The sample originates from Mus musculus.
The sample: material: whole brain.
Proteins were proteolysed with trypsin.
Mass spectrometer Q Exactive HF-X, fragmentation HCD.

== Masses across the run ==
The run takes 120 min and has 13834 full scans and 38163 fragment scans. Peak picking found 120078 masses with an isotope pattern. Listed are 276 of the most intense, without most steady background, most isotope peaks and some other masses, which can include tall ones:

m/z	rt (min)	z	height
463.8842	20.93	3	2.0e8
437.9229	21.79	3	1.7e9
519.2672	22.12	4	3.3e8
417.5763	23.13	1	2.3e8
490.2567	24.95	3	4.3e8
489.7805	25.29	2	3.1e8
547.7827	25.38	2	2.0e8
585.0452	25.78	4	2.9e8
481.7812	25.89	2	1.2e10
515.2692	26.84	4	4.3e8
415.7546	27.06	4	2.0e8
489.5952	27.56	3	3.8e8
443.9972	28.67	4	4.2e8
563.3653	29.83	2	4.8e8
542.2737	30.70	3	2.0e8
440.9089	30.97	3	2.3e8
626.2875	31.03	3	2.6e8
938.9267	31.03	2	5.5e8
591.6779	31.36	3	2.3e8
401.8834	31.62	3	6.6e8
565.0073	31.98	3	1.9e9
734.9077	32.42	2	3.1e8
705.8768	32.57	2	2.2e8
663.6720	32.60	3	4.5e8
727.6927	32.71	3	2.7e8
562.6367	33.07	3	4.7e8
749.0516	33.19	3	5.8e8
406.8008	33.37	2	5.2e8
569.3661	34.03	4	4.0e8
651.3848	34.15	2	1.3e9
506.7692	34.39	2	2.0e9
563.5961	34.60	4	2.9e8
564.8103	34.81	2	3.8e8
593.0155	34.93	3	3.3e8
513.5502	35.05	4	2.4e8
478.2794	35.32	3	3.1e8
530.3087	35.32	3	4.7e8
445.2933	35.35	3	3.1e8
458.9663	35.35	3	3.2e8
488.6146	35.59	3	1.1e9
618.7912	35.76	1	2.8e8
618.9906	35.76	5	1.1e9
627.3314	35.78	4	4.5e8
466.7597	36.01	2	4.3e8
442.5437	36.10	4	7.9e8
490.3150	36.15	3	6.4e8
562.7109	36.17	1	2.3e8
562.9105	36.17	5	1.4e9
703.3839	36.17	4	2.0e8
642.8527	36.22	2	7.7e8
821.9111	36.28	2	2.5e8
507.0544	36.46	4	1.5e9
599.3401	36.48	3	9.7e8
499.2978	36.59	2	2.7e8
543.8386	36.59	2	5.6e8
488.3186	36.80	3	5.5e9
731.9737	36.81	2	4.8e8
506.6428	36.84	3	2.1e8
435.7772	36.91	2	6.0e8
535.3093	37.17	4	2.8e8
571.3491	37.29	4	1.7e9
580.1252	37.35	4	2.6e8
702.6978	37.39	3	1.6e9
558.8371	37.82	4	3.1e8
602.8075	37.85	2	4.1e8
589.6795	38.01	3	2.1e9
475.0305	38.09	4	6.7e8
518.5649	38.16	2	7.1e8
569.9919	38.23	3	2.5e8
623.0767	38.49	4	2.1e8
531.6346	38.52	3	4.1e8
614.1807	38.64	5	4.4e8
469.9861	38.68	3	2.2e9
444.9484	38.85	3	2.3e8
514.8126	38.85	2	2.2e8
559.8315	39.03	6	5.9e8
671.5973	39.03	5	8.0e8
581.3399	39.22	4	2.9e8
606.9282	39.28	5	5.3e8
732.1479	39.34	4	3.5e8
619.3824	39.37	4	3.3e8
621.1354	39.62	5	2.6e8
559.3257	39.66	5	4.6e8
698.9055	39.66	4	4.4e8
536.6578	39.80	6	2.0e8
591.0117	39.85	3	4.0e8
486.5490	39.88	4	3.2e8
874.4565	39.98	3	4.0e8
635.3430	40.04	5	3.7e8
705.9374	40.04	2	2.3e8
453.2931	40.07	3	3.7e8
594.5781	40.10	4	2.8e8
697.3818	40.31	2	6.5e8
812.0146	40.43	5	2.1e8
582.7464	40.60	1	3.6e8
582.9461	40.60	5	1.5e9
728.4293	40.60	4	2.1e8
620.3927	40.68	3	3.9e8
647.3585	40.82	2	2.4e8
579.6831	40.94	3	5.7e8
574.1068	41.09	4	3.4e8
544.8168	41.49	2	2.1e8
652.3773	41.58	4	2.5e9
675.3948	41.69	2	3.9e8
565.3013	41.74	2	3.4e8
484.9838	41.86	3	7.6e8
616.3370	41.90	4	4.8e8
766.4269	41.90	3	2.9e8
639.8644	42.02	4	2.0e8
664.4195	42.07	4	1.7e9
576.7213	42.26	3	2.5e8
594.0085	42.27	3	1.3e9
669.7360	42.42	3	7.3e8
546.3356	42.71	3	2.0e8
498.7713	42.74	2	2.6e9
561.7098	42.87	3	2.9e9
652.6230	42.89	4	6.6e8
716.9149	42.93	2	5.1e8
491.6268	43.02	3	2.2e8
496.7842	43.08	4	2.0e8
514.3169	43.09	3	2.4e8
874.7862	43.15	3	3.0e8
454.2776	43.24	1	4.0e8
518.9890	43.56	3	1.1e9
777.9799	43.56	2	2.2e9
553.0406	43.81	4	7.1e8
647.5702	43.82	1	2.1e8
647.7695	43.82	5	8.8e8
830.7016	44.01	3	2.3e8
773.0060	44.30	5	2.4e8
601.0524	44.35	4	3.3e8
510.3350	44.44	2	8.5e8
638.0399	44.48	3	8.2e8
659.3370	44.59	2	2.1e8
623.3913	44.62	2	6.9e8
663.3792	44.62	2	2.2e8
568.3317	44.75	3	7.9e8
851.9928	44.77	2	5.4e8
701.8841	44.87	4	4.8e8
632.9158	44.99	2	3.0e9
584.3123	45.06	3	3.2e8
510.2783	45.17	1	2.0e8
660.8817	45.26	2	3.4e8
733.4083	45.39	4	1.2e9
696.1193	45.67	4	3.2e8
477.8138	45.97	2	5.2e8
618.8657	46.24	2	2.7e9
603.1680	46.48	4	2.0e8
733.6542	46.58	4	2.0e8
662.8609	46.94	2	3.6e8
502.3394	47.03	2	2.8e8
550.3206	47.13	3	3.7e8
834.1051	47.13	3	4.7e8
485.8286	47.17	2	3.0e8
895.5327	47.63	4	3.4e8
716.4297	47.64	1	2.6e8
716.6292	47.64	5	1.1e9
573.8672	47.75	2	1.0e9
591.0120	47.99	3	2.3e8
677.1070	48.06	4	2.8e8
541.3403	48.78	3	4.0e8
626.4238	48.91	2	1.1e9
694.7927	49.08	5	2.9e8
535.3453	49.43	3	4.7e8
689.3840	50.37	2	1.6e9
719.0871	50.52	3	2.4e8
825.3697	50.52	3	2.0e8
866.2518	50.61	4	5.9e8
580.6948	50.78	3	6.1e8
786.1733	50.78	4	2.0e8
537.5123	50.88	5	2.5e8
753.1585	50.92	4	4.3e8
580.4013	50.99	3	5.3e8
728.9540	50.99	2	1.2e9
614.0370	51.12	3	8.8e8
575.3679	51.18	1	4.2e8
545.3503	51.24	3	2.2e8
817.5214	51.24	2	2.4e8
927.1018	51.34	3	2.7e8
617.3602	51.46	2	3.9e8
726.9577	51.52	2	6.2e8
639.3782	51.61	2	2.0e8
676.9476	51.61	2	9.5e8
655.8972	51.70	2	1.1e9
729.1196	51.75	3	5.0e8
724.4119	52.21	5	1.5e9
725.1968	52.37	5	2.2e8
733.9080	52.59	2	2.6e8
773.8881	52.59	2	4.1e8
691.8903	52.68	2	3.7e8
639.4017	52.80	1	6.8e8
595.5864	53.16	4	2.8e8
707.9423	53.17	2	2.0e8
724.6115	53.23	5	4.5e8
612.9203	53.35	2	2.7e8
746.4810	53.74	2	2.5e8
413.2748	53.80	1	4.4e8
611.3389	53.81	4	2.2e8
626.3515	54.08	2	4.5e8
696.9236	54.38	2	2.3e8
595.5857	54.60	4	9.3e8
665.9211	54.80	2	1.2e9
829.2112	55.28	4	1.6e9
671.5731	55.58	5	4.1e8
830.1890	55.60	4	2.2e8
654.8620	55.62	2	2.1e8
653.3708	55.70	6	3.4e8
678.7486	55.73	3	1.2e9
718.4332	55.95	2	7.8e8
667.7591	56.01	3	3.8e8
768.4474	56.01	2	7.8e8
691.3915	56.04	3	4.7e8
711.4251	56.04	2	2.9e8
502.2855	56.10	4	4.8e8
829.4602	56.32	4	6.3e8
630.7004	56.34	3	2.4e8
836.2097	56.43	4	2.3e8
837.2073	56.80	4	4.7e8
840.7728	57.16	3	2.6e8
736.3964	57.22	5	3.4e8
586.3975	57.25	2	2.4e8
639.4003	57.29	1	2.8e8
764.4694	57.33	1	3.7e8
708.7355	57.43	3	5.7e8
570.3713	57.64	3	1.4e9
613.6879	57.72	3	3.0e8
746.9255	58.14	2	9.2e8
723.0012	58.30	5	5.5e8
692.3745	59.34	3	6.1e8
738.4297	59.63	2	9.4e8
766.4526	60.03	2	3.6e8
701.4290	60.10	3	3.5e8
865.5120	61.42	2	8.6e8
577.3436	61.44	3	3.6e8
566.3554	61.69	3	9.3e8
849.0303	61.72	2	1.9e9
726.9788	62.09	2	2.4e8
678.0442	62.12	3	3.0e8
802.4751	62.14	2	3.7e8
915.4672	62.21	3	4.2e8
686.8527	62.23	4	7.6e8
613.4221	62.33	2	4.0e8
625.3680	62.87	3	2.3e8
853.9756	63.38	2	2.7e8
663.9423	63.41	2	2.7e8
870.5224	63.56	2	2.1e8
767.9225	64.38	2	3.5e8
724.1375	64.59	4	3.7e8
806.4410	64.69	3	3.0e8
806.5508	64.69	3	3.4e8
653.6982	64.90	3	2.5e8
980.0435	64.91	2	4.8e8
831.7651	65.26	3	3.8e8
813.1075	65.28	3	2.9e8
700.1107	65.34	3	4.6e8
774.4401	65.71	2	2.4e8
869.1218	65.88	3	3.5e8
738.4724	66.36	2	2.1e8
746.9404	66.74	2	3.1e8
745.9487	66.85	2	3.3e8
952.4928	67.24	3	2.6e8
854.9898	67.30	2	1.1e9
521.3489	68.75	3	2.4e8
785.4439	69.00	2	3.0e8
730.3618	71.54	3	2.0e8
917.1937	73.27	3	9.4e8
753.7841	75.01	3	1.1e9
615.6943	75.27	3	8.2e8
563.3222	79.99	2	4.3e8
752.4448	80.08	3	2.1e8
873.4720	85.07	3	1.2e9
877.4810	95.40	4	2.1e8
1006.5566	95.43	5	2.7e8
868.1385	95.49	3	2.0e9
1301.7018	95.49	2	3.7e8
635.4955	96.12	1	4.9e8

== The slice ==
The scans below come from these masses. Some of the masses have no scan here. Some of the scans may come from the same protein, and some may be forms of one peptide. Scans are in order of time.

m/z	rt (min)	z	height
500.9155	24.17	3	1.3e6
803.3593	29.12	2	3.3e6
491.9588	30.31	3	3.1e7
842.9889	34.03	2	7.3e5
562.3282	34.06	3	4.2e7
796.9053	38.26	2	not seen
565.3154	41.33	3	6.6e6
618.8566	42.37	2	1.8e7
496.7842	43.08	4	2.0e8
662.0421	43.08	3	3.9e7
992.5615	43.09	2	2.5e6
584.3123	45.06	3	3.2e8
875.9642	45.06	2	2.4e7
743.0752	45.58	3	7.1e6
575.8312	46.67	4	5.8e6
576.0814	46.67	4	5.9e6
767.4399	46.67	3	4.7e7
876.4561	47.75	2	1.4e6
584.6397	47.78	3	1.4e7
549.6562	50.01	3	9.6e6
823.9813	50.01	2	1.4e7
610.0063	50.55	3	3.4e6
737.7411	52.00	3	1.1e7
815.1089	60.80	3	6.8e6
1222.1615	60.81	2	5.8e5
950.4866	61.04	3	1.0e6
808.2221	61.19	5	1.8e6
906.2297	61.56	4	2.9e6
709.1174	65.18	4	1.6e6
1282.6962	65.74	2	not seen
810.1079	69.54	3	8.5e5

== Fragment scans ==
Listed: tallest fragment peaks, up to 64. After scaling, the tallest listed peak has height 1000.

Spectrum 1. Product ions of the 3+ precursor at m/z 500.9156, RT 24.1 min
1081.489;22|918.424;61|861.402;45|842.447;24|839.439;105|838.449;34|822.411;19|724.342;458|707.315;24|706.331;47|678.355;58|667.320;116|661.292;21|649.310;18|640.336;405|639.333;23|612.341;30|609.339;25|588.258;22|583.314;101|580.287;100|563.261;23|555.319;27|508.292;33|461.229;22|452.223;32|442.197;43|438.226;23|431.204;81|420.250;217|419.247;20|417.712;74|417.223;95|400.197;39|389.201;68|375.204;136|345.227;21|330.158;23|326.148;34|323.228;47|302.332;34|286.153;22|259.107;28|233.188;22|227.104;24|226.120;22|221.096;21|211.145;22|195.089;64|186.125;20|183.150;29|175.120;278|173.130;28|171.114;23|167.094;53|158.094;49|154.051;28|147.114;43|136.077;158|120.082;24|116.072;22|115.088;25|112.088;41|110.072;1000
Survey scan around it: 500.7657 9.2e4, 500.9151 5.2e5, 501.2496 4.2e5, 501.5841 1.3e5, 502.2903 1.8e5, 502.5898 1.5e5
Peak labels: 175.120 y1, 417.223 y4, 580.287 y5, 667.320 y6, 724.342 y7, 861.402 y8, 431.204 y8++, 918.424 y9, 1081.489 y10, 583.314 b2, 640.336 b3, 389.201 b4++, 417.712 b5++, 461.229 b6++, 158.094 y1-NH3, 286.153 y2-NH3, 400.197 y4-NH3, 563.261 y5-NH3, 649.310 y6-H2O, 706.331 y7-H2O, 707.315 y7-NH3, 452.223 b6-H2O++, 555.319 a2, 612.341 a3, 167.094 int. GH-CO, 195.089 int. GH, 110.072 imm. H, 112.088 imm. R-NH3, 136.077 imm. Y
Best candidate: (+304.21)-DYGHGSYGGQR
Estimated confidence: 0.99
Protein: DBIRD complex subunit ZNF326 (Znf326, O88291)

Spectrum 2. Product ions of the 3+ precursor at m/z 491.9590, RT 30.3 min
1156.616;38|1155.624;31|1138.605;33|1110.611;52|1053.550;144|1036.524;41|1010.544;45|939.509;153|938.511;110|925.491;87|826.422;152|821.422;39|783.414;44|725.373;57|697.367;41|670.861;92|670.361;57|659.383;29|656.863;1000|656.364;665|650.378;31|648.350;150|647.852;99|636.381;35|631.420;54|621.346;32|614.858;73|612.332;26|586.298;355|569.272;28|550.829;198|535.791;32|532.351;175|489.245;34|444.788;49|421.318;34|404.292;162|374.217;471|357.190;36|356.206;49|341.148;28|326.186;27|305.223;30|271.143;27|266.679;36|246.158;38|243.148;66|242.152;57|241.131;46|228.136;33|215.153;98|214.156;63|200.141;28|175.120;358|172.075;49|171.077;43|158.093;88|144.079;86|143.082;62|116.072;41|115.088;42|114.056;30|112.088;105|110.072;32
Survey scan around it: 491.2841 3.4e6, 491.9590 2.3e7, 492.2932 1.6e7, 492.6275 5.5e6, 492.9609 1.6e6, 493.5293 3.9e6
Peak labels: 175.120 y1, 246.158 y2, 374.217 y3, 489.245 y4, 586.298 y5, 535.791 y9++, 404.292 b1, 532.351 b2, 631.420 b3, 444.788 b5++, 550.829 b7++, 614.858 b8++, 650.378 b9++, 158.093 y1-NH3, 356.206 y3-H2O, 357.190 y3-NH3, 569.272 y5-NH3, 725.373 y6-NH3, 826.422 y7-NH3, 925.491 y8-NH3, 1053.550 y9-NH3, 341.148 int. PDQ, 112.088 imm. R-NH3
Best candidate: (+304.21)-VQVTRPDQAR
Estimated confidence: 0.99
Protein: Cannabinoid receptor 1 (Cnr1, P47746)

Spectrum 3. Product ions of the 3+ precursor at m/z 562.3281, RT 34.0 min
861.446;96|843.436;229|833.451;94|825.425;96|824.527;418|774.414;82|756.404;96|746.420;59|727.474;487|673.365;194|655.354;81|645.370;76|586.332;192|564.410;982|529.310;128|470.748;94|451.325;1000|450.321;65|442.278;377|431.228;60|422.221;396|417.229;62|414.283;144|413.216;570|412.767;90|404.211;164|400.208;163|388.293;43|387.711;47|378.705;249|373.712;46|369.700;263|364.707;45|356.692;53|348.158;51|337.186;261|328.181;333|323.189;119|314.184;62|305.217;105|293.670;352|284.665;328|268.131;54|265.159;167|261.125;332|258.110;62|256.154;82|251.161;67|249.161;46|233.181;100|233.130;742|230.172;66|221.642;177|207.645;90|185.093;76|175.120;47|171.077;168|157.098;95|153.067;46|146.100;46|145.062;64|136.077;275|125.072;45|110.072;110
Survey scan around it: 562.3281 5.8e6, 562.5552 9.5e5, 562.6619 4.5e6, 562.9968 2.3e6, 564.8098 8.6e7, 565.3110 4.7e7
Peak labels: 451.325 y1, 564.410 y2, 727.474 y3, 824.527 y4, 412.767 y4++, 442.278 b1, 221.642 b1++, 529.310 b2, 265.159 b2++, 586.332 b3, 293.670 b3++, 673.365 b4, 337.186 b4++, 774.414 b5, 387.711 b5++, 861.446 b6, 431.228 b6++, 256.154 b2-H2O++, 284.665 b3-H2O++, 655.354 b4-H2O, 328.181 b4-H2O++, 756.404 b5-H2O, 378.705 b5-H2O++, 843.436 b6-H2O, 422.221 b6-H2O++, 470.748 b7-H2O++, 414.283 a1, 645.370 a4, 746.420 a5, 833.451 a6, 145.062 int. SG, 157.098 int. SP-CO, 185.093 int. SP, 233.130 int. PY-CO, 261.125 int. PY, 348.158 int. SPY, 110.072 imm. H, 136.077 imm. Y, 305.217 whole tag
Best candidate: (+304.21)-HSGSTSPYLK(+304.21)
Estimated confidence: 0.99
Protein: Serine/arginine repetitive matrix protein 2 (Srrm2, Q8BTI8)

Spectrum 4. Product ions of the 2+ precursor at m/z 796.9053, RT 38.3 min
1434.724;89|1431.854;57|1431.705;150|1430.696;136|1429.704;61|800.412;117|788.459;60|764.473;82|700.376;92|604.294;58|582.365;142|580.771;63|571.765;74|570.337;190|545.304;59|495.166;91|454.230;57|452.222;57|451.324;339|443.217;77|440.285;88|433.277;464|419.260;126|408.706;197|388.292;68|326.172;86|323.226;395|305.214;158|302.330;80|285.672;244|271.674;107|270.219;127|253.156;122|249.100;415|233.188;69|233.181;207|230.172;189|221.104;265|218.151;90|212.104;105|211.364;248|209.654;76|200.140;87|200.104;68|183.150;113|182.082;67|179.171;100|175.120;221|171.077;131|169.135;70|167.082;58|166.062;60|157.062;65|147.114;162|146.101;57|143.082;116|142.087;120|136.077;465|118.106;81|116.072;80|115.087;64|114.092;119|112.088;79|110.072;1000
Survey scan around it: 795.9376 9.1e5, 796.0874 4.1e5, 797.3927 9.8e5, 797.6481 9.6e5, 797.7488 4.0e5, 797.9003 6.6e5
Peak labels: no assignments
Best candidate: unassigned

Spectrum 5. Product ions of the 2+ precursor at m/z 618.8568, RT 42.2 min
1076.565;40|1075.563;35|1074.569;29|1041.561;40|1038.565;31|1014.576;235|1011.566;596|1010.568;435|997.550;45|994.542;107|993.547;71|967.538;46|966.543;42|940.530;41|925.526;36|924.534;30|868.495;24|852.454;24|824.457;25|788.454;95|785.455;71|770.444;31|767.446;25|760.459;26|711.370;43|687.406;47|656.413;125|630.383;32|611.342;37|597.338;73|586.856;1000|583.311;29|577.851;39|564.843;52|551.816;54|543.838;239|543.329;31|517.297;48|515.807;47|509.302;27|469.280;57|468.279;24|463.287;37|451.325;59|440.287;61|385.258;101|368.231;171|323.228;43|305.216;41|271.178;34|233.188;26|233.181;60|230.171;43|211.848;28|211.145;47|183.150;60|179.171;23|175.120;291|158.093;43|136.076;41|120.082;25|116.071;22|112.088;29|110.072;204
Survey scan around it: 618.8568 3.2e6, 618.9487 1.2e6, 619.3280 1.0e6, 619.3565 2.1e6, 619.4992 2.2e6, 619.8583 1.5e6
Peak labels: 175.120 y1, 385.258 y3, 543.329 y5, 656.413 y6, 785.455 y7, 852.454 b5, 158.093 y1-NH3, 271.178 y2-NH3, 368.231 y3-NH3, 469.280 y4-NH3, 767.446 y7-H2O, 517.297 b2-CH4SO, 630.383 b3-CH4SO, 687.406 b4-CH4SO, 788.454 b5-CH4SO, 824.457 a5, 586.856 precursor-CH4SO++, 112.088 imm. R-NH3, 305.216 whole tag
Best candidate: (+304.21)-M(+15.99)ELGTPLR
Estimated confidence: 0.99
Protein: Serine/arginine repetitive matrix protein 2 (Srrm2, Q8BTI8)

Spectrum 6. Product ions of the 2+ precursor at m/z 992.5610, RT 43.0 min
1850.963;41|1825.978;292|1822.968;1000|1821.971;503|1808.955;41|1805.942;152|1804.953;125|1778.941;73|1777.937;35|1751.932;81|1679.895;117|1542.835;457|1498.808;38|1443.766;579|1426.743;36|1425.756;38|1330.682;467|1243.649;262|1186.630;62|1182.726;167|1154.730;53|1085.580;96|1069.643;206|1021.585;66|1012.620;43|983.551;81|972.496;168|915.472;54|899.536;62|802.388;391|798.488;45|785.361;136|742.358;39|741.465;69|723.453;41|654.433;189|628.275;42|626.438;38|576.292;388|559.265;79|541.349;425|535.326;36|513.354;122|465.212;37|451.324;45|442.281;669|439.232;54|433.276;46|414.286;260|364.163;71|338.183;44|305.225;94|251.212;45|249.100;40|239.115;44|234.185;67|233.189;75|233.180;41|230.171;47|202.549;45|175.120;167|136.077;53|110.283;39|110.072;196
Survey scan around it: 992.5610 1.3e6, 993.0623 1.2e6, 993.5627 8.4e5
Peak labels: 175.120 y1, 338.183 y2, 439.232 y3, 576.292 y4, 802.388 y6, 915.472 y7, 972.496 y8, 1085.580 y9, 1186.630 y10, 1243.649 y11, 1330.682 y12, 1443.766 y13, 1542.835 y14, 442.281 b1, 541.349 b2, 654.433 b3, 741.465 b4, 798.488 b5, 899.536 b6, 1012.620 b7, 1069.643 b8, 535.326 b8++, 1182.726 b9, 559.265 y4-NH3, 785.361 y6-NH3, 1425.756 y13-H2O, 1426.743 y13-NH3, 723.453 b4-H2O, 414.286 a1, 513.354 a2, 626.438 a3, 1154.730 a9, 983.551 precursor-H2O++, 239.115 int. HT, 364.163 int. PEH, 465.212 int. PEHT, 628.275 int. PEHTY, 110.072 imm. H, 136.077 imm. Y
Best candidate: (+304.21)-HVLSGTLGIPEHTYR
Estimated confidence: 0.99
Protein: Thy-1 membrane glycoprotein (Thy1, P01831)

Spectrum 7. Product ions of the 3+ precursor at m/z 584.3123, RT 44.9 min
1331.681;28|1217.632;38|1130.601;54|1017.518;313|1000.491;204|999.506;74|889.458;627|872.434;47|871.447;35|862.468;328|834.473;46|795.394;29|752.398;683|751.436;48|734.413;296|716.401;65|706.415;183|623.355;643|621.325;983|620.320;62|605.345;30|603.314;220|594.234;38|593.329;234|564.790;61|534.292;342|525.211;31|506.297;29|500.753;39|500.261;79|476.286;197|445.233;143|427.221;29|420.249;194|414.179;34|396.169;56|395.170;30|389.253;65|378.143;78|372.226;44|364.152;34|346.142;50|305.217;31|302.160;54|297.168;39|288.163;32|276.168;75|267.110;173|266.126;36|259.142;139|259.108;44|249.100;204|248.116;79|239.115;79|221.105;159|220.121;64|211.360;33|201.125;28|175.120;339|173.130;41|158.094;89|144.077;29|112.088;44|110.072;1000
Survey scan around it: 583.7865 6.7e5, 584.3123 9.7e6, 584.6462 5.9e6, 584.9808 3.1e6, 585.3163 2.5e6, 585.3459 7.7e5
Peak labels: 175.120 y1, 276.168 y2, 389.253 y3, 476.286 y4, 623.355 y5, 752.398 y6, 889.458 y7, 445.233 y7++, 1017.518 y8, 1130.601 y9, 1217.632 y10, 1331.681 y11, 534.292 b2, 621.325 b3, 862.468 b5, 500.261 b6++, 564.790 b7++, 158.094 y1-NH3, 259.142 y2-NH3, 372.226 y3-NH3, 605.345 y5-H2O, 871.447 y7-H2O, 872.434 y7-NH3, 1000.491 y8-NH3, 500.753 y8-NH3++, 603.314 b3-H2O, 716.401 b4-H2O, 506.297 a2, 593.329 a3, 834.473 a5, 173.130 int. SI-CO, 201.125 int. SI, 239.115 int. HE-CO, 249.100 int. HE-H2O, 266.126 int. QH, 267.110 int. HE, 346.142 int. EFS-H2O, 364.152 int. EFS, 395.170 int. QHE, 396.169 int. HEF-H2O, 414.179 int. HEF, 110.072 imm. H, 112.088 imm. R-NH3, 305.217 whole tag
Best candidate: (+304.21)-DNSIQHEFSLTR
Estimated confidence: 0.99
Protein: Thy-1 membrane glycoprotein (Thy1, P01831)

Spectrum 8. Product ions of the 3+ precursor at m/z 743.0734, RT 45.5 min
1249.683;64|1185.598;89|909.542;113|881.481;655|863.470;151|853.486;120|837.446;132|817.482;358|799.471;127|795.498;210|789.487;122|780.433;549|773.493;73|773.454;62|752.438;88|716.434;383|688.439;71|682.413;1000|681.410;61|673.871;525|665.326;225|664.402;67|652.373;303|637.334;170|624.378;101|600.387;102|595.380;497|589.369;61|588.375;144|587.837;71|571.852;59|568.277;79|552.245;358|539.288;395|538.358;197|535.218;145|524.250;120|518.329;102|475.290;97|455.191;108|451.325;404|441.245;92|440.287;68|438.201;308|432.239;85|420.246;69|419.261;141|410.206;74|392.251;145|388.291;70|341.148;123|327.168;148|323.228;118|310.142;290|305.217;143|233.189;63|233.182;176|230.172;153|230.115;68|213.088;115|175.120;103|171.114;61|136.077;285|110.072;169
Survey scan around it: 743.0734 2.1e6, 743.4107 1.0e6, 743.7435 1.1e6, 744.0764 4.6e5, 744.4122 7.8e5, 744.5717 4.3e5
Peak labels: 451.325 y1, 538.358 y2, 595.380 y3, 682.413 y4, 795.498 y5, 909.542 y6, 1249.683 y9, 673.871 y10++, 392.251 b1, 539.288 b2, 652.373 b3, 780.433 b4, 881.481 b5, 664.402 y4-H2O, 475.290 b2-CH4SO, 588.375 b3-CH4SO, 716.434 b4-CH4SO, 817.482 b5-CH4SO, 863.470 b5-H2O, 624.378 a3, 752.438 a4, 853.486 a5, 213.088 int. PD, 230.115 int. QT, 310.142 int. PPD, 327.168 int. QTP, 341.148 int. PDQ, 438.201 int. PPDQ, 455.191 int. PDQN, 552.245 int. PPDQN, 568.277 int. PDQNL, 305.217 whole tag
Best candidate: (+304.21)-SM(+15.99)LQTPPDQNLSGSK(+304.21)
Estimated confidence: 0.99
Protein: Serine/arginine repetitive matrix protein 2 (Srrm2, Q8BTI8)

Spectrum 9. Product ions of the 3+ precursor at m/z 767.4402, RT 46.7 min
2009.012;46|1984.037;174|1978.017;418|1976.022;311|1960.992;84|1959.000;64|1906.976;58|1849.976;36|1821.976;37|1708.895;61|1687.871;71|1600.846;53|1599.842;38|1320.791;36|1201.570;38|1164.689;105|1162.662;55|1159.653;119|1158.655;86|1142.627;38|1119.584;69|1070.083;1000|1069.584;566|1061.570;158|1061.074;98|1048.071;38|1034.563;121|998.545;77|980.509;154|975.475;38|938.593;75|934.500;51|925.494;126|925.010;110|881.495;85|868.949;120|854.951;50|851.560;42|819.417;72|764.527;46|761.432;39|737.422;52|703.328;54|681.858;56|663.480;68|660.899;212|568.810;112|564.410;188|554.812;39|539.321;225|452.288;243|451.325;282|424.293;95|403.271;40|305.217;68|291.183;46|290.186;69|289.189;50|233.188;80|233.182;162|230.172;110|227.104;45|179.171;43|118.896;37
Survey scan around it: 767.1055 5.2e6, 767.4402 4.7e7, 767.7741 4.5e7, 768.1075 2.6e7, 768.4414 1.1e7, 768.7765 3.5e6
Peak labels: 451.325 y1, 564.410 y2, 663.480 y3, 764.527 y4, 851.560 y5, 938.593 y6, 1164.689 y8, 1320.791 y9, 660.899 y9++, 881.495 y13++, 925.010 y14++, 452.288 b1, 539.321 b2, 737.422 b4, 980.509 b6, 568.810 b7++, 681.858 b9++, 819.417 b12++, 868.949 b13++, 1849.976 b14, 925.494 b14++, 1119.584 b7-NH3, 424.293 a1, 1821.976 a14, 761.432 precursor-H2O+++, 305.217 whole tag
Best candidate: (+304.21)-FSPTQDRPESSTVLK(+304.21)
Estimated confidence: 0.99
Protein: Serine/arginine repetitive matrix protein 2 (Srrm2, Q8BTI8)

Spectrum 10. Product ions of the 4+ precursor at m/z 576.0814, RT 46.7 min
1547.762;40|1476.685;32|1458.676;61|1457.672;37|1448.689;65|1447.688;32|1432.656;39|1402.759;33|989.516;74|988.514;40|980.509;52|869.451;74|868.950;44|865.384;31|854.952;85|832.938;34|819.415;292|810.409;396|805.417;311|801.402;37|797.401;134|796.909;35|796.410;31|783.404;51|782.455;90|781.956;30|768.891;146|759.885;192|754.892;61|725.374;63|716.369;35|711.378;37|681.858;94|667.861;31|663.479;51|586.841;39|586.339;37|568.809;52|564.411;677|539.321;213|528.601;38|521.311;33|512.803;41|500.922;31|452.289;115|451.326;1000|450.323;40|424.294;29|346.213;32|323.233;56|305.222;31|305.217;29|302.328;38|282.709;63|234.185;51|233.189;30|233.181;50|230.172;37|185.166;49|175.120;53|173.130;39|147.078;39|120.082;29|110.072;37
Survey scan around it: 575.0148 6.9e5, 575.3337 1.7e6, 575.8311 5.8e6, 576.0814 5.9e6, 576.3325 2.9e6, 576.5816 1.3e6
Peak labels: 451.326 y1, 564.411 y2, 282.709 y2++, 663.479 y3, 452.289 b1, 539.321 b2, 980.509 b6, 568.809 b7++, 681.858 b9++, 725.374 b10++, 768.891 b11++, 819.415 b12++, 868.950 b13++, 521.311 b2-H2O, 716.369 b10-H2O++, 759.885 b11-H2O++, 810.409 b12-H2O++, 424.294 a1, 120.082 imm. F, 305.217 whole tag, 869.451 b13++ M+1
Best candidate: (+304.21)-FSPTQDRPESSTVLK(+304.21) selected as M+1
Estimated confidence: 0.99
Protein: Serine/arginine repetitive matrix protein 2 (Srrm2, Q8BTI8)

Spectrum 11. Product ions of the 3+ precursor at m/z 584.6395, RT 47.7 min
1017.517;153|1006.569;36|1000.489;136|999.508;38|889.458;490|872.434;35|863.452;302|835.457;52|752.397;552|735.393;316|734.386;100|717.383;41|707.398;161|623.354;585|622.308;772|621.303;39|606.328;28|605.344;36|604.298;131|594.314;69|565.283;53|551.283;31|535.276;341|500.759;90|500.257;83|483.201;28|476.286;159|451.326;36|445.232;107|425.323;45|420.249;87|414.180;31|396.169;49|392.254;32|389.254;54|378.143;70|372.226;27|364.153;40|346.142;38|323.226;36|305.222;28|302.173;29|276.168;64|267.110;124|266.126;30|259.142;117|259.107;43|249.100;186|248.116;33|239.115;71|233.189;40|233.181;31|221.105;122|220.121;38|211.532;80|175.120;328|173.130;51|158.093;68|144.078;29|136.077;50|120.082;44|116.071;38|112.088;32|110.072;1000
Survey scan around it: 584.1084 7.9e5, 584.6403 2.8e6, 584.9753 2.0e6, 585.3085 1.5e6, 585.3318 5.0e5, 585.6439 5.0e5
Relative to scan 7, the neutral mass is about 0.98 Da heavier. The peaks in common include that scan's y2, y3, y4, y5, y6, y7, y7++ and y8. Shifted by that mass, divided by the ion's charge: that scan's b2 to 535.276, b3 to 622.308, b5 to 863.452, b6++ to 500.759, b7++ to 565.283.
Peak labels: 175.120 y1, 276.168 y2, 389.254 y3, 476.286 y4, 623.354 y5, 752.397 y6, 889.458 y7, 445.232 y7++, 1017.517 y8, 420.249 b1, 535.276 b2, 622.308 b3, 735.393 b4, 863.452 b5, 500.759 b6++, 565.283 b7++, 158.093 y1-NH3, 259.142 y2-NH3, 372.226 y3-NH3, 605.344 y5-H2O, 606.328 y5-NH3, 734.386 y6-H2O, 872.434 y7-NH3, 999.508 y8-H2O, 500.257 y8-H2O++, 604.298 b3-H2O, 717.383 b4-H2O, 392.254 a1, 594.314 a3, 707.398 a4, 835.457 a5, 239.115 int. HE-CO, 249.100 int. HE-H2O, 266.126 int. QH, 267.110 int. HE, 302.173 int. SLT, 346.142 int. EFS-H2O, 364.153 int. EFS, 396.169 int. HEF-H2O, 414.180 int. HEF, 110.072 imm. H, 112.088 imm. R-NH3, 120.082 imm. F
Best candidate: (+304.21)-DN(+0.98)SIQHEFSLTR
Estimated confidence: 0.99
Protein: Thy-1 membrane glycoprotein (Thy1, P01831)

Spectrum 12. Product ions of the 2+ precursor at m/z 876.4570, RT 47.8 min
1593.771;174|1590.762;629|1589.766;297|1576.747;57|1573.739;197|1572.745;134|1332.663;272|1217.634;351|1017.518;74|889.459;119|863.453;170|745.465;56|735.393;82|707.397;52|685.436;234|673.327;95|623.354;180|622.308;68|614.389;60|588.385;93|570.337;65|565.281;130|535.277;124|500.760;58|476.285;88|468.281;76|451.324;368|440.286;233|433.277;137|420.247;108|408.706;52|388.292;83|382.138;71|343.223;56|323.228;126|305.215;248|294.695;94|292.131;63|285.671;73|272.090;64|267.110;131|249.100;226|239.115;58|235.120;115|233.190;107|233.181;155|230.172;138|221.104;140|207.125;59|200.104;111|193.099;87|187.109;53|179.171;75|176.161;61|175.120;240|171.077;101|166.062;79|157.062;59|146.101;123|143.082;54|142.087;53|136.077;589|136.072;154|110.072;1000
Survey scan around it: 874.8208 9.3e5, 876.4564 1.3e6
Same neutral mass as scan 11, in a different charge state and at about the same time. The peaks in common include that scan's b5, b6++, b7++, y1, y4, y5, y7 and y8.
Peak labels: 175.120 y1, 476.285 y4, 623.354 y5, 889.459 y7, 1017.518 y8, 1217.634 y10, 1332.663 y11, 420.247 b1, 535.277 b2, 622.308 b3, 735.393 b4, 863.453 b5, 500.760 b6++, 565.281 b7++, 673.327 b9-H2O++, 707.397 a4, 110.072 imm. H, 305.215 whole tag
Best candidate: (+304.21)-DN(+0.98)SIQHEFSLTR
Estimated confidence: 0.99
Protein: Thy-1 membrane glycoprotein (Thy1, P01831)

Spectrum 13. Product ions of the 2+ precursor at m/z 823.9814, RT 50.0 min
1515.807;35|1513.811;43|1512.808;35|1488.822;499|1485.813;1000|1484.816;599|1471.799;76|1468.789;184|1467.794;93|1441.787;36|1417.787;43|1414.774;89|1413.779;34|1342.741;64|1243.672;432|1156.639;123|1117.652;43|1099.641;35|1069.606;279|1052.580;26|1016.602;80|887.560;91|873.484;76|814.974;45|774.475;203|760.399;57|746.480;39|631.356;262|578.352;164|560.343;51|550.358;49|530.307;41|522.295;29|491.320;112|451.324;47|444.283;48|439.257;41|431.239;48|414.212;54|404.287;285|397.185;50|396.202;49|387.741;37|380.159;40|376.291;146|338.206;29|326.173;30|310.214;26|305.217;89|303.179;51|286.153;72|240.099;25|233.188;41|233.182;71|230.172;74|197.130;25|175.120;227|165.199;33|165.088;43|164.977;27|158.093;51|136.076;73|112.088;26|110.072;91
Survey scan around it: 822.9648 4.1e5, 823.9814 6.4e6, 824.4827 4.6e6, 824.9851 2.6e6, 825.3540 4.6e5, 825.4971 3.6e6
Peak labels: 175.120 y1, 303.179 y2, 431.239 y3, 530.307 y4, 631.356 y5, 760.399 y6, 873.484 y7, 1069.606 y9, 1156.639 y10, 1243.672 y11, 404.287 b1, 491.320 b2, 578.352 b3, 774.475 b5, 887.560 b6, 1016.602 b7, 1117.652 b8, 158.093 y1-NH3, 286.153 y2-NH3, 414.212 y3-NH3, 1052.580 y9-NH3, 560.343 b3-H2O, 1099.641 b8-H2O, 376.291 a1, 550.358 a3, 746.480 a5, 814.974 precursor-H2O++, 197.130 int. PV, 310.214 int. PVL, 439.257 int. PVLE, 112.088 imm. R-NH3, 305.217 whole tag
Best candidate: (+304.21)-VSSPVLETVQQR
Estimated confidence: 0.99
Protein: Serine/arginine repetitive matrix protein 2 (Srrm2, Q8BTI8)

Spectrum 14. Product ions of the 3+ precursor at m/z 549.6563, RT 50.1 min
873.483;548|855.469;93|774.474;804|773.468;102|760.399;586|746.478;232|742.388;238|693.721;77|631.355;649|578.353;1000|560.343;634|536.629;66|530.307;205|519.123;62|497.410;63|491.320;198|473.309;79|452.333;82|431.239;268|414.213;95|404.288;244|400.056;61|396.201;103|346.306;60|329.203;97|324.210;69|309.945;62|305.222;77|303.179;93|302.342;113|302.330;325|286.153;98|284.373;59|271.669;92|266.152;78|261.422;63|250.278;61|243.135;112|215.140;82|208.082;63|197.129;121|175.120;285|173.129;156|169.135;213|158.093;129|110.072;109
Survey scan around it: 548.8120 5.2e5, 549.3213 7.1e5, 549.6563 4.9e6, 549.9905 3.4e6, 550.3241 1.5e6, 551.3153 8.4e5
The same neutral mass as scan 13, at another charge and at about the same time. Recurring here: that scan's b5, y1, y2, y3, y4, y5, y6 and y7.
Peak labels: 175.120 y1, 303.179 y2, 431.239 y3, 530.307 y4, 631.355 y5, 760.399 y6, 873.483 y7, 404.288 b1, 491.320 b2, 578.353 b3, 774.474 b5, 158.093 y1-NH3, 286.153 y2-NH3, 414.213 y3-NH3, 742.388 y6-H2O, 855.469 y7-H2O, 473.309 b2-H2O, 560.343 b3-H2O, 746.478 a5, 169.135 int. PV-CO, 197.129 int. PV, 215.140 int. LE-CO, 243.135 int. LE
Best candidate: (+304.21)-VSSPVLETVQQR
Estimated confidence: 0.99
Protein: Serine/arginine repetitive matrix protein 2 (Srrm2, Q8BTI8)

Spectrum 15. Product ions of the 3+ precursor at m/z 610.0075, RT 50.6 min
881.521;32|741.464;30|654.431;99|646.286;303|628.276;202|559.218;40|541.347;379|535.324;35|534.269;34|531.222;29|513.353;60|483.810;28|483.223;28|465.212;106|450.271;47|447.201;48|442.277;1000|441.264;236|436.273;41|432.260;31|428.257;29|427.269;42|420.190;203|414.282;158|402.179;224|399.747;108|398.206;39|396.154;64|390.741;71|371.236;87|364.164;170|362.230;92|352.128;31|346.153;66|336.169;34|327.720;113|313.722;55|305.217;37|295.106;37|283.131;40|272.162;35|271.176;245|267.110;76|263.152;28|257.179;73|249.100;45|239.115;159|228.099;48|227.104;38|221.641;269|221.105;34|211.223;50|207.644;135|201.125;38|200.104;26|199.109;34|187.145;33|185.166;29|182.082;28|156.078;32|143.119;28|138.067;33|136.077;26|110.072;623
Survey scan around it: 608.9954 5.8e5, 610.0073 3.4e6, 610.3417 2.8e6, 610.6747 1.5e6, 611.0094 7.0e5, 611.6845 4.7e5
Compared with scan 6, the neutral mass is about 156.11 Da lighter. Shared peaks include scan 6's b1, b2, b3, b4 and b8++. Shifted by that mass: that scan's y2 to 182.082 (y1 here), y3 to 283.131 (y2 here), y4 to 420.190 (y3 here), y6 to 646.286 (y5 here).
Peak labels: 182.082 y1, 283.131 y2, 420.190 y3, 646.286 y5, 442.277 b1, 221.641 b1++, 541.347 b2, 271.176 b2++, 654.431 b3, 327.720 b3++, 741.464 b4, 371.236 b4++, 399.747 b5++, 450.271 b6++, 535.324 b8++, 402.179 y3-H2O, 531.222 y4-H2O, 628.276 y5-H2O, 362.230 b4-H2O++, 390.741 b5-H2O++, 881.521 b6-H2O, 441.264 b6-H2O++, 414.282 a1, 513.353 a2, 199.109 int. PE-CO, 201.125 int. LS, 221.105 int. HT-H2O, 227.104 int. PE, 239.115 int. HT, 249.100 int. EH-H2O, 267.110 int. EH, 272.162 int. GTL, 346.153 int. PEH-H2O, 364.164 int. PEH, 465.212 int. PEHT, 110.072 imm. H, 136.077 imm. Y, 305.217 whole tag
Best candidate: (+304.21)-HVLSGTLGIPEHTY
Estimated confidence: 0.99
Protein: Thy-1 membrane glycoprotein (Thy1, P01831)

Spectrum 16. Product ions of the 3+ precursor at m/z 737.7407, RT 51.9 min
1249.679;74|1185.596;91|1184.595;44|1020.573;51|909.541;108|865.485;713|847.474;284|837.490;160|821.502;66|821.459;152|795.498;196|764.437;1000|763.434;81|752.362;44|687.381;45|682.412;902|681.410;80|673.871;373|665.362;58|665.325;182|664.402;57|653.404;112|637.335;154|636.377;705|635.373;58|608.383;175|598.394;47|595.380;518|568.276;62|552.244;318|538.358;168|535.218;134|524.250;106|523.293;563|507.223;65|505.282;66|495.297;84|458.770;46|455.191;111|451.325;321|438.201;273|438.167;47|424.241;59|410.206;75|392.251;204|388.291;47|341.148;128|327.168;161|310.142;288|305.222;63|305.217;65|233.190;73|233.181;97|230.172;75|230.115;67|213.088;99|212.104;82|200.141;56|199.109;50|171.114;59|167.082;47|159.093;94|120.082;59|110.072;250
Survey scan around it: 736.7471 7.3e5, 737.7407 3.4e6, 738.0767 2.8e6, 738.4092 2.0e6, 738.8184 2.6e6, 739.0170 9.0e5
Compared with scan 8, this peptide measures about 16.00 Da lighter. Recurring here: scan 8's y1, y2, y3, y4, y5, y6, y9 and y10++. Shifted by that mass: scan 8's b2 to 523.293, b3 to 636.377, b4 to 764.437, b5 to 865.485.
Peak labels: 451.325 y1, 538.358 y2, 595.380 y3, 682.412 y4, 795.498 y5, 909.541 y6, 1249.679 y9, 673.871 y10++, 392.251 b1, 523.293 b2, 636.377 b3, 764.437 b4, 865.485 b5, 664.402 y4-H2O, 1020.573 y7-NH3, 665.362 y10-NH3++, 505.282 b2-H2O, 847.474 b5-H2O, 495.297 a2, 608.383 a3, 837.490 a5, 171.114 int. TP-CO, 199.109 int. TP, 212.104 int. QT-H2O, 213.088 int. PD, 230.115 int. QT, 310.142 int. PPD, 327.168 int. QTP, 341.148 int. PDQ, 438.201 int. PPDQ, 455.191 int. PDQN, 552.244 int. PPDQN, 568.276 int. PDQNL, 305.217 whole tag
Best candidate: (+304.21)-SMLQTPPDQNLSGSK(+304.21)
Estimated confidence: 0.99
Protein: Serine/arginine repetitive matrix protein 2 (Srrm2, Q8BTI8)

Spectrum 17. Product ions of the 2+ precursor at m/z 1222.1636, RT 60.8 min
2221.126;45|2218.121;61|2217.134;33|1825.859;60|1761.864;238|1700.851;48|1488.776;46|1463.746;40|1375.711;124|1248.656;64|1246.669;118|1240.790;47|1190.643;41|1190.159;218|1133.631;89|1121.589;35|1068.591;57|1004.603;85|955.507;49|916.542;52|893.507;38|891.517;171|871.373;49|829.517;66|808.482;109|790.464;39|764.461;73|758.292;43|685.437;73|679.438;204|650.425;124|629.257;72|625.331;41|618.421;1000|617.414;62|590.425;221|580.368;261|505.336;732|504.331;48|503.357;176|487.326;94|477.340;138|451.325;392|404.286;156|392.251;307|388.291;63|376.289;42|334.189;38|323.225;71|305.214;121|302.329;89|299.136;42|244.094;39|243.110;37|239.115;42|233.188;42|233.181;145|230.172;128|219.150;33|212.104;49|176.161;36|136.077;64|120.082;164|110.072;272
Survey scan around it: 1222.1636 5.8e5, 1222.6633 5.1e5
Peak labels: 451.325 y1, 580.368 y2, 679.438 y3, 808.482 y4, 955.507 y5, 1068.591 y6, 392.251 b1, 505.336 b2, 618.421 b3, 829.517 b5, 916.542 b6, 1246.669 b9, 1375.711 b10, 1488.776 b11, 790.464 y4-H2O, 891.517 y5-CH4SO, 1004.603 y6-CH4SO, 487.326 b2-H2O, 477.340 a2, 590.425 a3, 1190.159 precursor-CH4SO++, 212.104 int. PN, 244.094 int. QD, 299.136 int. PNS, 629.257 int. PNSSQD, 305.214 whole tag
Best candidate: (+304.21)-SLLPNSSQDELM(+15.99)EVEK(+304.21)
Estimated confidence: 0.99
Protein: Serine/arginine repetitive matrix protein 2 (Srrm2, Q8BTI8)

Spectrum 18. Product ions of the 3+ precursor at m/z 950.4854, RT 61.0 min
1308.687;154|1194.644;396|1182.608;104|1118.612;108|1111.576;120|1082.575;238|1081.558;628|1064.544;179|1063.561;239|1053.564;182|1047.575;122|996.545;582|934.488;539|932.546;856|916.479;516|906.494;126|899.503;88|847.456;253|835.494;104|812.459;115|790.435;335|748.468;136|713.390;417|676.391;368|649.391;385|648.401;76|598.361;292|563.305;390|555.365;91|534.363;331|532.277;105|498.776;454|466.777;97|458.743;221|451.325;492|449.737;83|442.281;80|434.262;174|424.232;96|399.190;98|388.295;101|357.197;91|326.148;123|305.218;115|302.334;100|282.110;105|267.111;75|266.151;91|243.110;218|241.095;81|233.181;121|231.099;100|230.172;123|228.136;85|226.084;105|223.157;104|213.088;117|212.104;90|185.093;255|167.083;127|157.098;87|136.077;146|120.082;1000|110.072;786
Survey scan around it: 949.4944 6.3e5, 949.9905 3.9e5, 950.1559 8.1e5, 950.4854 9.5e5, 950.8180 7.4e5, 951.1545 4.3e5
Peak labels: 451.325 y1, 598.361 y2, 713.390 y3, 357.197 y3++, 812.459 y4, 996.545 y6, 498.776 y6++, 1111.576 y7, 1182.608 y8, 434.262 b1, 563.305 b2, 676.391 b3, 790.435 b4, 847.456 b5, 934.488 b6, 1081.558 b7, 1194.644 b8, 1308.687 b9, 534.363 y2-CH4SO, 649.391 y3-CH4SO, 835.494 y5-CH4SO, 932.546 y6-CH4SO, 466.777 y6-CH4SO++, 1047.575 y7-CH4SO, 1118.612 y8-CH4SO, 916.479 b6-H2O, 648.401 a3, 906.494 a6, 1053.564 a7, 157.098 int. PS-CO, 167.083 int. PS-H2O, 185.093 int. PS, 213.088 int. DP, 228.136 int. LN, 231.099 int. TE, 243.110 int. NQ, 399.190 int. DPSV, 120.082 imm. F, 305.218 whole tag
Best candidate: (+304.21)-EELNGSFLNQTEADPSVDM(+15.99)K(+304.21) selected as M+1
Estimated confidence: 0.95
Protein: Serine/arginine repetitive matrix protein 2 (Srrm2, Q8BTI8)

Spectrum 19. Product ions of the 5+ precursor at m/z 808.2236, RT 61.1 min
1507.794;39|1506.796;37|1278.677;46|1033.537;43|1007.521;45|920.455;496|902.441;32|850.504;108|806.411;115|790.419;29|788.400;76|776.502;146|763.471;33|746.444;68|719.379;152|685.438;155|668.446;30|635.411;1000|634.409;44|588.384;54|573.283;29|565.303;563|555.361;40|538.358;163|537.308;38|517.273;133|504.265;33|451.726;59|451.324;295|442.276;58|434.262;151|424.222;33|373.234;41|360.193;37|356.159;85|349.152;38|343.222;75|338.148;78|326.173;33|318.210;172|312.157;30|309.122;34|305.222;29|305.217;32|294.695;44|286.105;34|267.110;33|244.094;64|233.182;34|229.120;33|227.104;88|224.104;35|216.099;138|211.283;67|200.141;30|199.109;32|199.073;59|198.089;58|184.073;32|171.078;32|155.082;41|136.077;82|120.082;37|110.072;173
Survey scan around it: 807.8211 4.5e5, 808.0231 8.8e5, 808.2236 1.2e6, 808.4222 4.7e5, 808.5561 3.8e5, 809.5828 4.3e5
Peak labels: 451.324 y1, 538.358 y2, 635.411 y3, 318.210 y3++, 763.471 y4, 850.504 y5, 790.419 y12++, 434.262 b1, 565.303 b2, 719.379 b4, 806.411 b5, 920.455 b6, 1033.537 b7, 746.444 y4-NH3, 373.234 y4-H2O++, 788.400 b5-H2O, 902.441 b6-H2O, 537.308 a2, 155.082 int. PG, 198.089 int. QS-H2O, 199.109 int. PE-CO, 216.099 int. QS, 227.104 int. PE, 229.120 int. EV, 244.094 int. DQ, 326.173 int. PEV, 356.159 int. PGSN, 305.217 whole tag
Best candidate: (+304.21)-EMPGSNIESSPEVEERPAVLSALDQSQSQPSK(+304.21) selected as M+2
Estimated confidence: 0.85
Protein: Serine/arginine repetitive matrix protein 2 (Srrm2, Q8BTI8)

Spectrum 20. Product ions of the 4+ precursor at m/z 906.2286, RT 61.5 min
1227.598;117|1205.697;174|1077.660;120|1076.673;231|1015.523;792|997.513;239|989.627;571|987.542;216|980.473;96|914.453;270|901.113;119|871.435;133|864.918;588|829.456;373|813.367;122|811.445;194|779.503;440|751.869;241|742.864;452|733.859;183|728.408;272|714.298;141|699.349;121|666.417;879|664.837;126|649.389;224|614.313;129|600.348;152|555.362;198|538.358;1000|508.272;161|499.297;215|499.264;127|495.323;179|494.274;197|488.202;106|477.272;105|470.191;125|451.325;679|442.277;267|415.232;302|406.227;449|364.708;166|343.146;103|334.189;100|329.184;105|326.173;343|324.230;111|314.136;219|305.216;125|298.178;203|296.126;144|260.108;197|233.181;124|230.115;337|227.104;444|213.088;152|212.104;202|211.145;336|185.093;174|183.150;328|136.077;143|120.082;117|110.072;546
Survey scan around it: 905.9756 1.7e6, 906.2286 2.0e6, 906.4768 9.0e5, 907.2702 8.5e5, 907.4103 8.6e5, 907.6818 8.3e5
Peak labels: 451.325 y1, 538.358 y2, 666.417 y3, 779.503 y4, 495.323 y6++, 1076.673 y7, 499.297 b2, 600.348 b3, 728.408 b4, 364.708 b4++, 829.456 b5, 415.232 b5++, 508.272 b6++, 614.313 b8++, 664.837 b9++, 751.869 b11++, 864.918 b13++, 914.453 b14++, 649.389 y3-NH3, 811.445 b5-H2O, 406.227 b5-H2O++, 499.264 b6-H2O++, 699.349 b10-H2O++, 742.864 b11-H2O++, 183.150 int. PL-CO, 185.093 int. SP, 211.145 int. PL, 212.104 int. TQ-H2O, 213.088 int. PD, 227.104 int. PE, 230.115 int. TQ, 260.108 int. MQ, 296.126 int. PDT-H2O, 298.178 int. SPL, 314.136 int. PDT, 324.230 int. PLL, 326.173 int. PEV, 329.184 int. TQV, 488.202 int. PDTSS, 110.072 imm. H, 305.216 whole tag
Best candidate: (+304.21)-GHTQTWPDTSSPEVMQTQVESPLLQSK(+304.21) selected as M+2
Estimated confidence: 0.85
Not ruled out: (+304.21)-GHTQTWPDTSSPEVMQ(+0.98)TQVESPLLQSK(+304.21) selected as M+1 - 0.05; (+304.21)-GHTQTWPDTSSPEVMQTQ(+0.98)VESPLLQSK(+304.21) selected as M+1 - 0.05
A deamidated peptide is hard to tell from a heavier isotope of the unmodified one.
Protein: Serine/arginine repetitive matrix protein 2 (Srrm2, Q8BTI8)

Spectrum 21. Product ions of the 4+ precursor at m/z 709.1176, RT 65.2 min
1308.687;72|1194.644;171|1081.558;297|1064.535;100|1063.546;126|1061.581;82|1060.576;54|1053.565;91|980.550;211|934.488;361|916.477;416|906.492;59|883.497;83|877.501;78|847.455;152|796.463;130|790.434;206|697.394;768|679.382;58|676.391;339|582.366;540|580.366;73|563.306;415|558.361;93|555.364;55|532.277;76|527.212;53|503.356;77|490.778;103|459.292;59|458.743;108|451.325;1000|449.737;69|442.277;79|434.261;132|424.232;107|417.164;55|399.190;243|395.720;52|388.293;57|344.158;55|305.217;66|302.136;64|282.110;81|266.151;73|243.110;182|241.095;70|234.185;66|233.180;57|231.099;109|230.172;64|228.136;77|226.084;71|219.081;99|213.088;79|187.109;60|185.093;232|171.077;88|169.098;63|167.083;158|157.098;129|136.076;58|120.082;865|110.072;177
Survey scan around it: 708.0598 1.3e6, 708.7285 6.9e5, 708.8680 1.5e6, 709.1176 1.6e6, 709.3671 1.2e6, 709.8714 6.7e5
Peak labels: 451.325 y1, 582.366 y2, 697.394 y3, 796.463 y4, 883.497 y5, 980.550 y6, 490.778 y6++, 434.261 b1, 563.306 b2, 676.391 b3, 790.434 b4, 847.455 b5, 934.488 b6, 1081.558 b7, 1194.644 b8, 1308.687 b9, 679.382 y3-H2O, 916.477 b6-H2O, 1063.546 b7-H2O, 1064.535 b7-NH3, 906.492 a6, 1053.565 a7, 157.098 int. PS-CO, 167.083 int. PS-H2O, 169.098 int. SV-H2O, 185.093 int. PS, 187.109 int. SV, 213.088 int. DP, 228.136 int. LN, 231.099 int. TE, 243.110 int. NQ, 302.136 int. TEA, 344.158 int. NQT, 399.190 int. DPSV, 417.164 int. TEAD, 120.082 imm. F, 305.217 whole tag
Best candidate: (+304.21)-EELNGSFLNQTEADPSVDMK(+304.21) selected as M+1
Estimated confidence: 0.95
Protein: Serine/arginine repetitive matrix protein 2 (Srrm2, Q8BTI8)

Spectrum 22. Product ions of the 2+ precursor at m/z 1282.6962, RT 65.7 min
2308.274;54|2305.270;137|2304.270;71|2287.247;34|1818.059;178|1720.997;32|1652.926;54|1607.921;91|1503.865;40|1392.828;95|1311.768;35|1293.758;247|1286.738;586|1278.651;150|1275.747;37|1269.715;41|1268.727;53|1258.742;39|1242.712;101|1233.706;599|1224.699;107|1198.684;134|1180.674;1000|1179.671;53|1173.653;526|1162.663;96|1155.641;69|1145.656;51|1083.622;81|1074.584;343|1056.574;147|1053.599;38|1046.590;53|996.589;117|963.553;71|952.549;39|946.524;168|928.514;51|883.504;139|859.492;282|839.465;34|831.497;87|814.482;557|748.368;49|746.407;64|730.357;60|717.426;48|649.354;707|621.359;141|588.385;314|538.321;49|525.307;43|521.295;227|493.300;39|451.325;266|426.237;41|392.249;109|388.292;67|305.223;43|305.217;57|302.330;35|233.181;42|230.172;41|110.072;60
Peak labels: 451.325 y1, 588.385 y2, 717.426 y3, 814.482 y4, 1278.651 y8, 392.249 b1, 521.295 b2, 649.354 b3, 746.407 b4, 859.492 b5, 946.524 b6, 1074.584 b7, 1173.653 b8, 1286.738 b9, 883.504 y5-H3PO4, 996.589 y6-H3PO4, 1083.622 y7-H3PO4, 1180.674 y8-H3PO4, 1293.758 y9-H3PO4, 1392.828 y10-H3PO4, 1607.921 y12-H3PO4, 1720.997 y13-H3PO4, 1818.059 y14-H3PO4, 928.514 b6-H2O, 1056.574 b7-H2O, 1155.641 b8-H2O, 1268.727 b9-H2O, 1269.715 b9-NH3, 1652.926 b13-H3PO4, 493.300 a2, 621.359 a3, 831.497 a5, 1046.590 a7, 1145.656 a8, 1258.742 a9, 1233.706 precursor-H3PO4++, 426.237 int. QPLS, 525.307 int. PLSQV, 110.072 imm. H, 305.217 whole tag
Best candidate: (+304.21)-SEQPLSQVLPSLS(+79.97)PEHK(+304.21)
Estimated confidence: 0.99
Protein: Serine/arginine repetitive matrix protein 2 (Srrm2, Q8BTI8)

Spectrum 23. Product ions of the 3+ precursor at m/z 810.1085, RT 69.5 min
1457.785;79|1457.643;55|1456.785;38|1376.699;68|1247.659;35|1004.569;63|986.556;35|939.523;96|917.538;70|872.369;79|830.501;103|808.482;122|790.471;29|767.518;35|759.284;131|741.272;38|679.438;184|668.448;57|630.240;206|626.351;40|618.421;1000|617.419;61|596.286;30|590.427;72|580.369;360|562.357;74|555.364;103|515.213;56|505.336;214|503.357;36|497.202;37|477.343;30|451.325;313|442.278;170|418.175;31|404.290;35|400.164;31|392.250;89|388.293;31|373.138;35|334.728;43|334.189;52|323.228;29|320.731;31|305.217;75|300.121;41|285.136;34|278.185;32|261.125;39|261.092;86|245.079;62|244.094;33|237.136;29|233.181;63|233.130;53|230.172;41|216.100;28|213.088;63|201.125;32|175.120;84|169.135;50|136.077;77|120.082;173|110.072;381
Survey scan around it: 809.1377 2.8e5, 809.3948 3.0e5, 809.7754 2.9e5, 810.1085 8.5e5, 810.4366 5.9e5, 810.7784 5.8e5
Relative to scan 17, this peptide measures about 15.01 Da lighter. The peaks in common include scan 17's b1, b2, b3, y1, y2, y3 and y4.
Peak labels: 451.325 y1, 580.369 y2, 679.438 y3, 808.482 y4, 939.523 y5, 392.250 b1, 505.336 b2, 618.421 b3, 830.501 b5, 917.538 b6, 1004.569 b7, 1247.659 b9, 1376.699 b10, 562.357 y2-H2O, 790.471 y4-H2O, 986.556 b7-H2O, 477.343 a2, 590.427 a3, 213.088 int. PN(+0.98), 216.100 int. SQ, 244.094 int. QD, 245.079 int. DE, 261.092 int. ME, 300.121 int. PN(+0.98)S, 373.138 int. QDE, 515.213 int. PN(+0.98)SSQ, 630.240 int. PN(+0.98)SSQD, 305.217 whole tag
Best candidate: (+304.21)-SLLPN(+0.98)SSQDELMEVEK(+304.21)
Estimated confidence: 0.95
Protein: Serine/arginine repetitive matrix protein 2 (Srrm2, Q8BTI8)

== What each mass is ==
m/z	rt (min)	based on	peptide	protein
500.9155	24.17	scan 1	(+304.21)-DYGHGSYGGQR	Znf326
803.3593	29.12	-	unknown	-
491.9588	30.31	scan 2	(+304.21)-VQVTRPDQAR	Cnr1
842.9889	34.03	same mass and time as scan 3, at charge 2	(+304.21)-HSGSTSPYLK(+304.21)	Srrm2
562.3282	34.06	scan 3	(+304.21)-HSGSTSPYLK(+304.21)	Srrm2
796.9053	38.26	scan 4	unknown	-
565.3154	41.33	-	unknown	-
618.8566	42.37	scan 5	(+304.21)-M(+15.99)ELGTPLR	Srrm2
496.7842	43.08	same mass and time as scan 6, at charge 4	(+304.21)-HVLSGTLGIPEHTYR	Thy1
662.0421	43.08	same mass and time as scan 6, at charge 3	(+304.21)-HVLSGTLGIPEHTYR	Thy1
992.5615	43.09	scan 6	(+304.21)-HVLSGTLGIPEHTYR	Thy1
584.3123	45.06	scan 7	(+304.21)-DNSIQHEFSLTR	Thy1
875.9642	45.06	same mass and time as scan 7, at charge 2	(+304.21)-DNSIQHEFSLTR	Thy1
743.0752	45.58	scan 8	(+304.21)-SM(+15.99)LQTPPDQNLSGSK(+304.21)	Srrm2
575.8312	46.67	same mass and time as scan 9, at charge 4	(+304.21)-FSPTQDRPESSTVLK(+304.21)	Srrm2
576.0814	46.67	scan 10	(+304.21)-FSPTQDRPESSTVLK(+304.21) selected as M+1	Srrm2
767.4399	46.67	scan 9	(+304.21)-FSPTQDRPESSTVLK(+304.21)	Srrm2
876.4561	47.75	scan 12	(+304.21)-DN(+0.98)SIQHEFSLTR	Thy1
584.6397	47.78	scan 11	(+304.21)-DN(+0.98)SIQHEFSLTR	Thy1
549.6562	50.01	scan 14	(+304.21)-VSSPVLETVQQR	Srrm2
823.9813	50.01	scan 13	(+304.21)-VSSPVLETVQQR	Srrm2
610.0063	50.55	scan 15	(+304.21)-HVLSGTLGIPEHTY	Thy1
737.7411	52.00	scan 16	(+304.21)-SMLQTPPDQNLSGSK(+304.21)	Srrm2
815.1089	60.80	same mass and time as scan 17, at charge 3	(+304.21)-SLLPNSSQDELM(+15.99)EVEK(+304.21)	Srrm2
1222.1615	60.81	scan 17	(+304.21)-SLLPNSSQDELM(+15.99)EVEK(+304.21)	Srrm2
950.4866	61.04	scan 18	(+304.21)-EELNGSFLNQTEADPSVDM(+15.99)K(+304.21) selected as M+1	Srrm2
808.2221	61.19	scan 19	(+304.21)-EMPGSNIESSPEVEERPAVLSALDQSQSQPSK(+304.21) selected as M+2	Srrm2
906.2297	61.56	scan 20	(+304.21)-GHTQTWPDTSSPEVMQTQVESPLLQSK(+304.21) selected as M+2	Srrm2
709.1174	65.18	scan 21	(+304.21)-EELNGSFLNQTEADPSVDMK(+304.21) selected as M+1	Srrm2
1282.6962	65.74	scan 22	(+304.21)-SEQPLSQVLPSLS(+79.97)PEHK(+304.21)	Srrm2
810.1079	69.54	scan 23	(+304.21)-SLLPN(+0.98)SSQDELMEVEK(+304.21)	Srrm2

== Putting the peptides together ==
- Scans 3, 5, 8, 9, 10, 13, 14, 16, 17, 18, 19, 20, 21, 22 and 23: 10 peptides of Serine/arginine repetitive matrix protein 2 (Srrm2, Q8BTI8). These scans cover residues 951-983, 1028-1054, 1150-1164, 1188-1252, 1310-1329 and 1358-1369 of its 2703 residues.
- Scans 6, 7, 11, 12 and 15: 3 peptides of Thy-1 membrane glycoprotein (Thy1, P01831). These scans cover residues 46-57 and 62-76 of its 162 residues.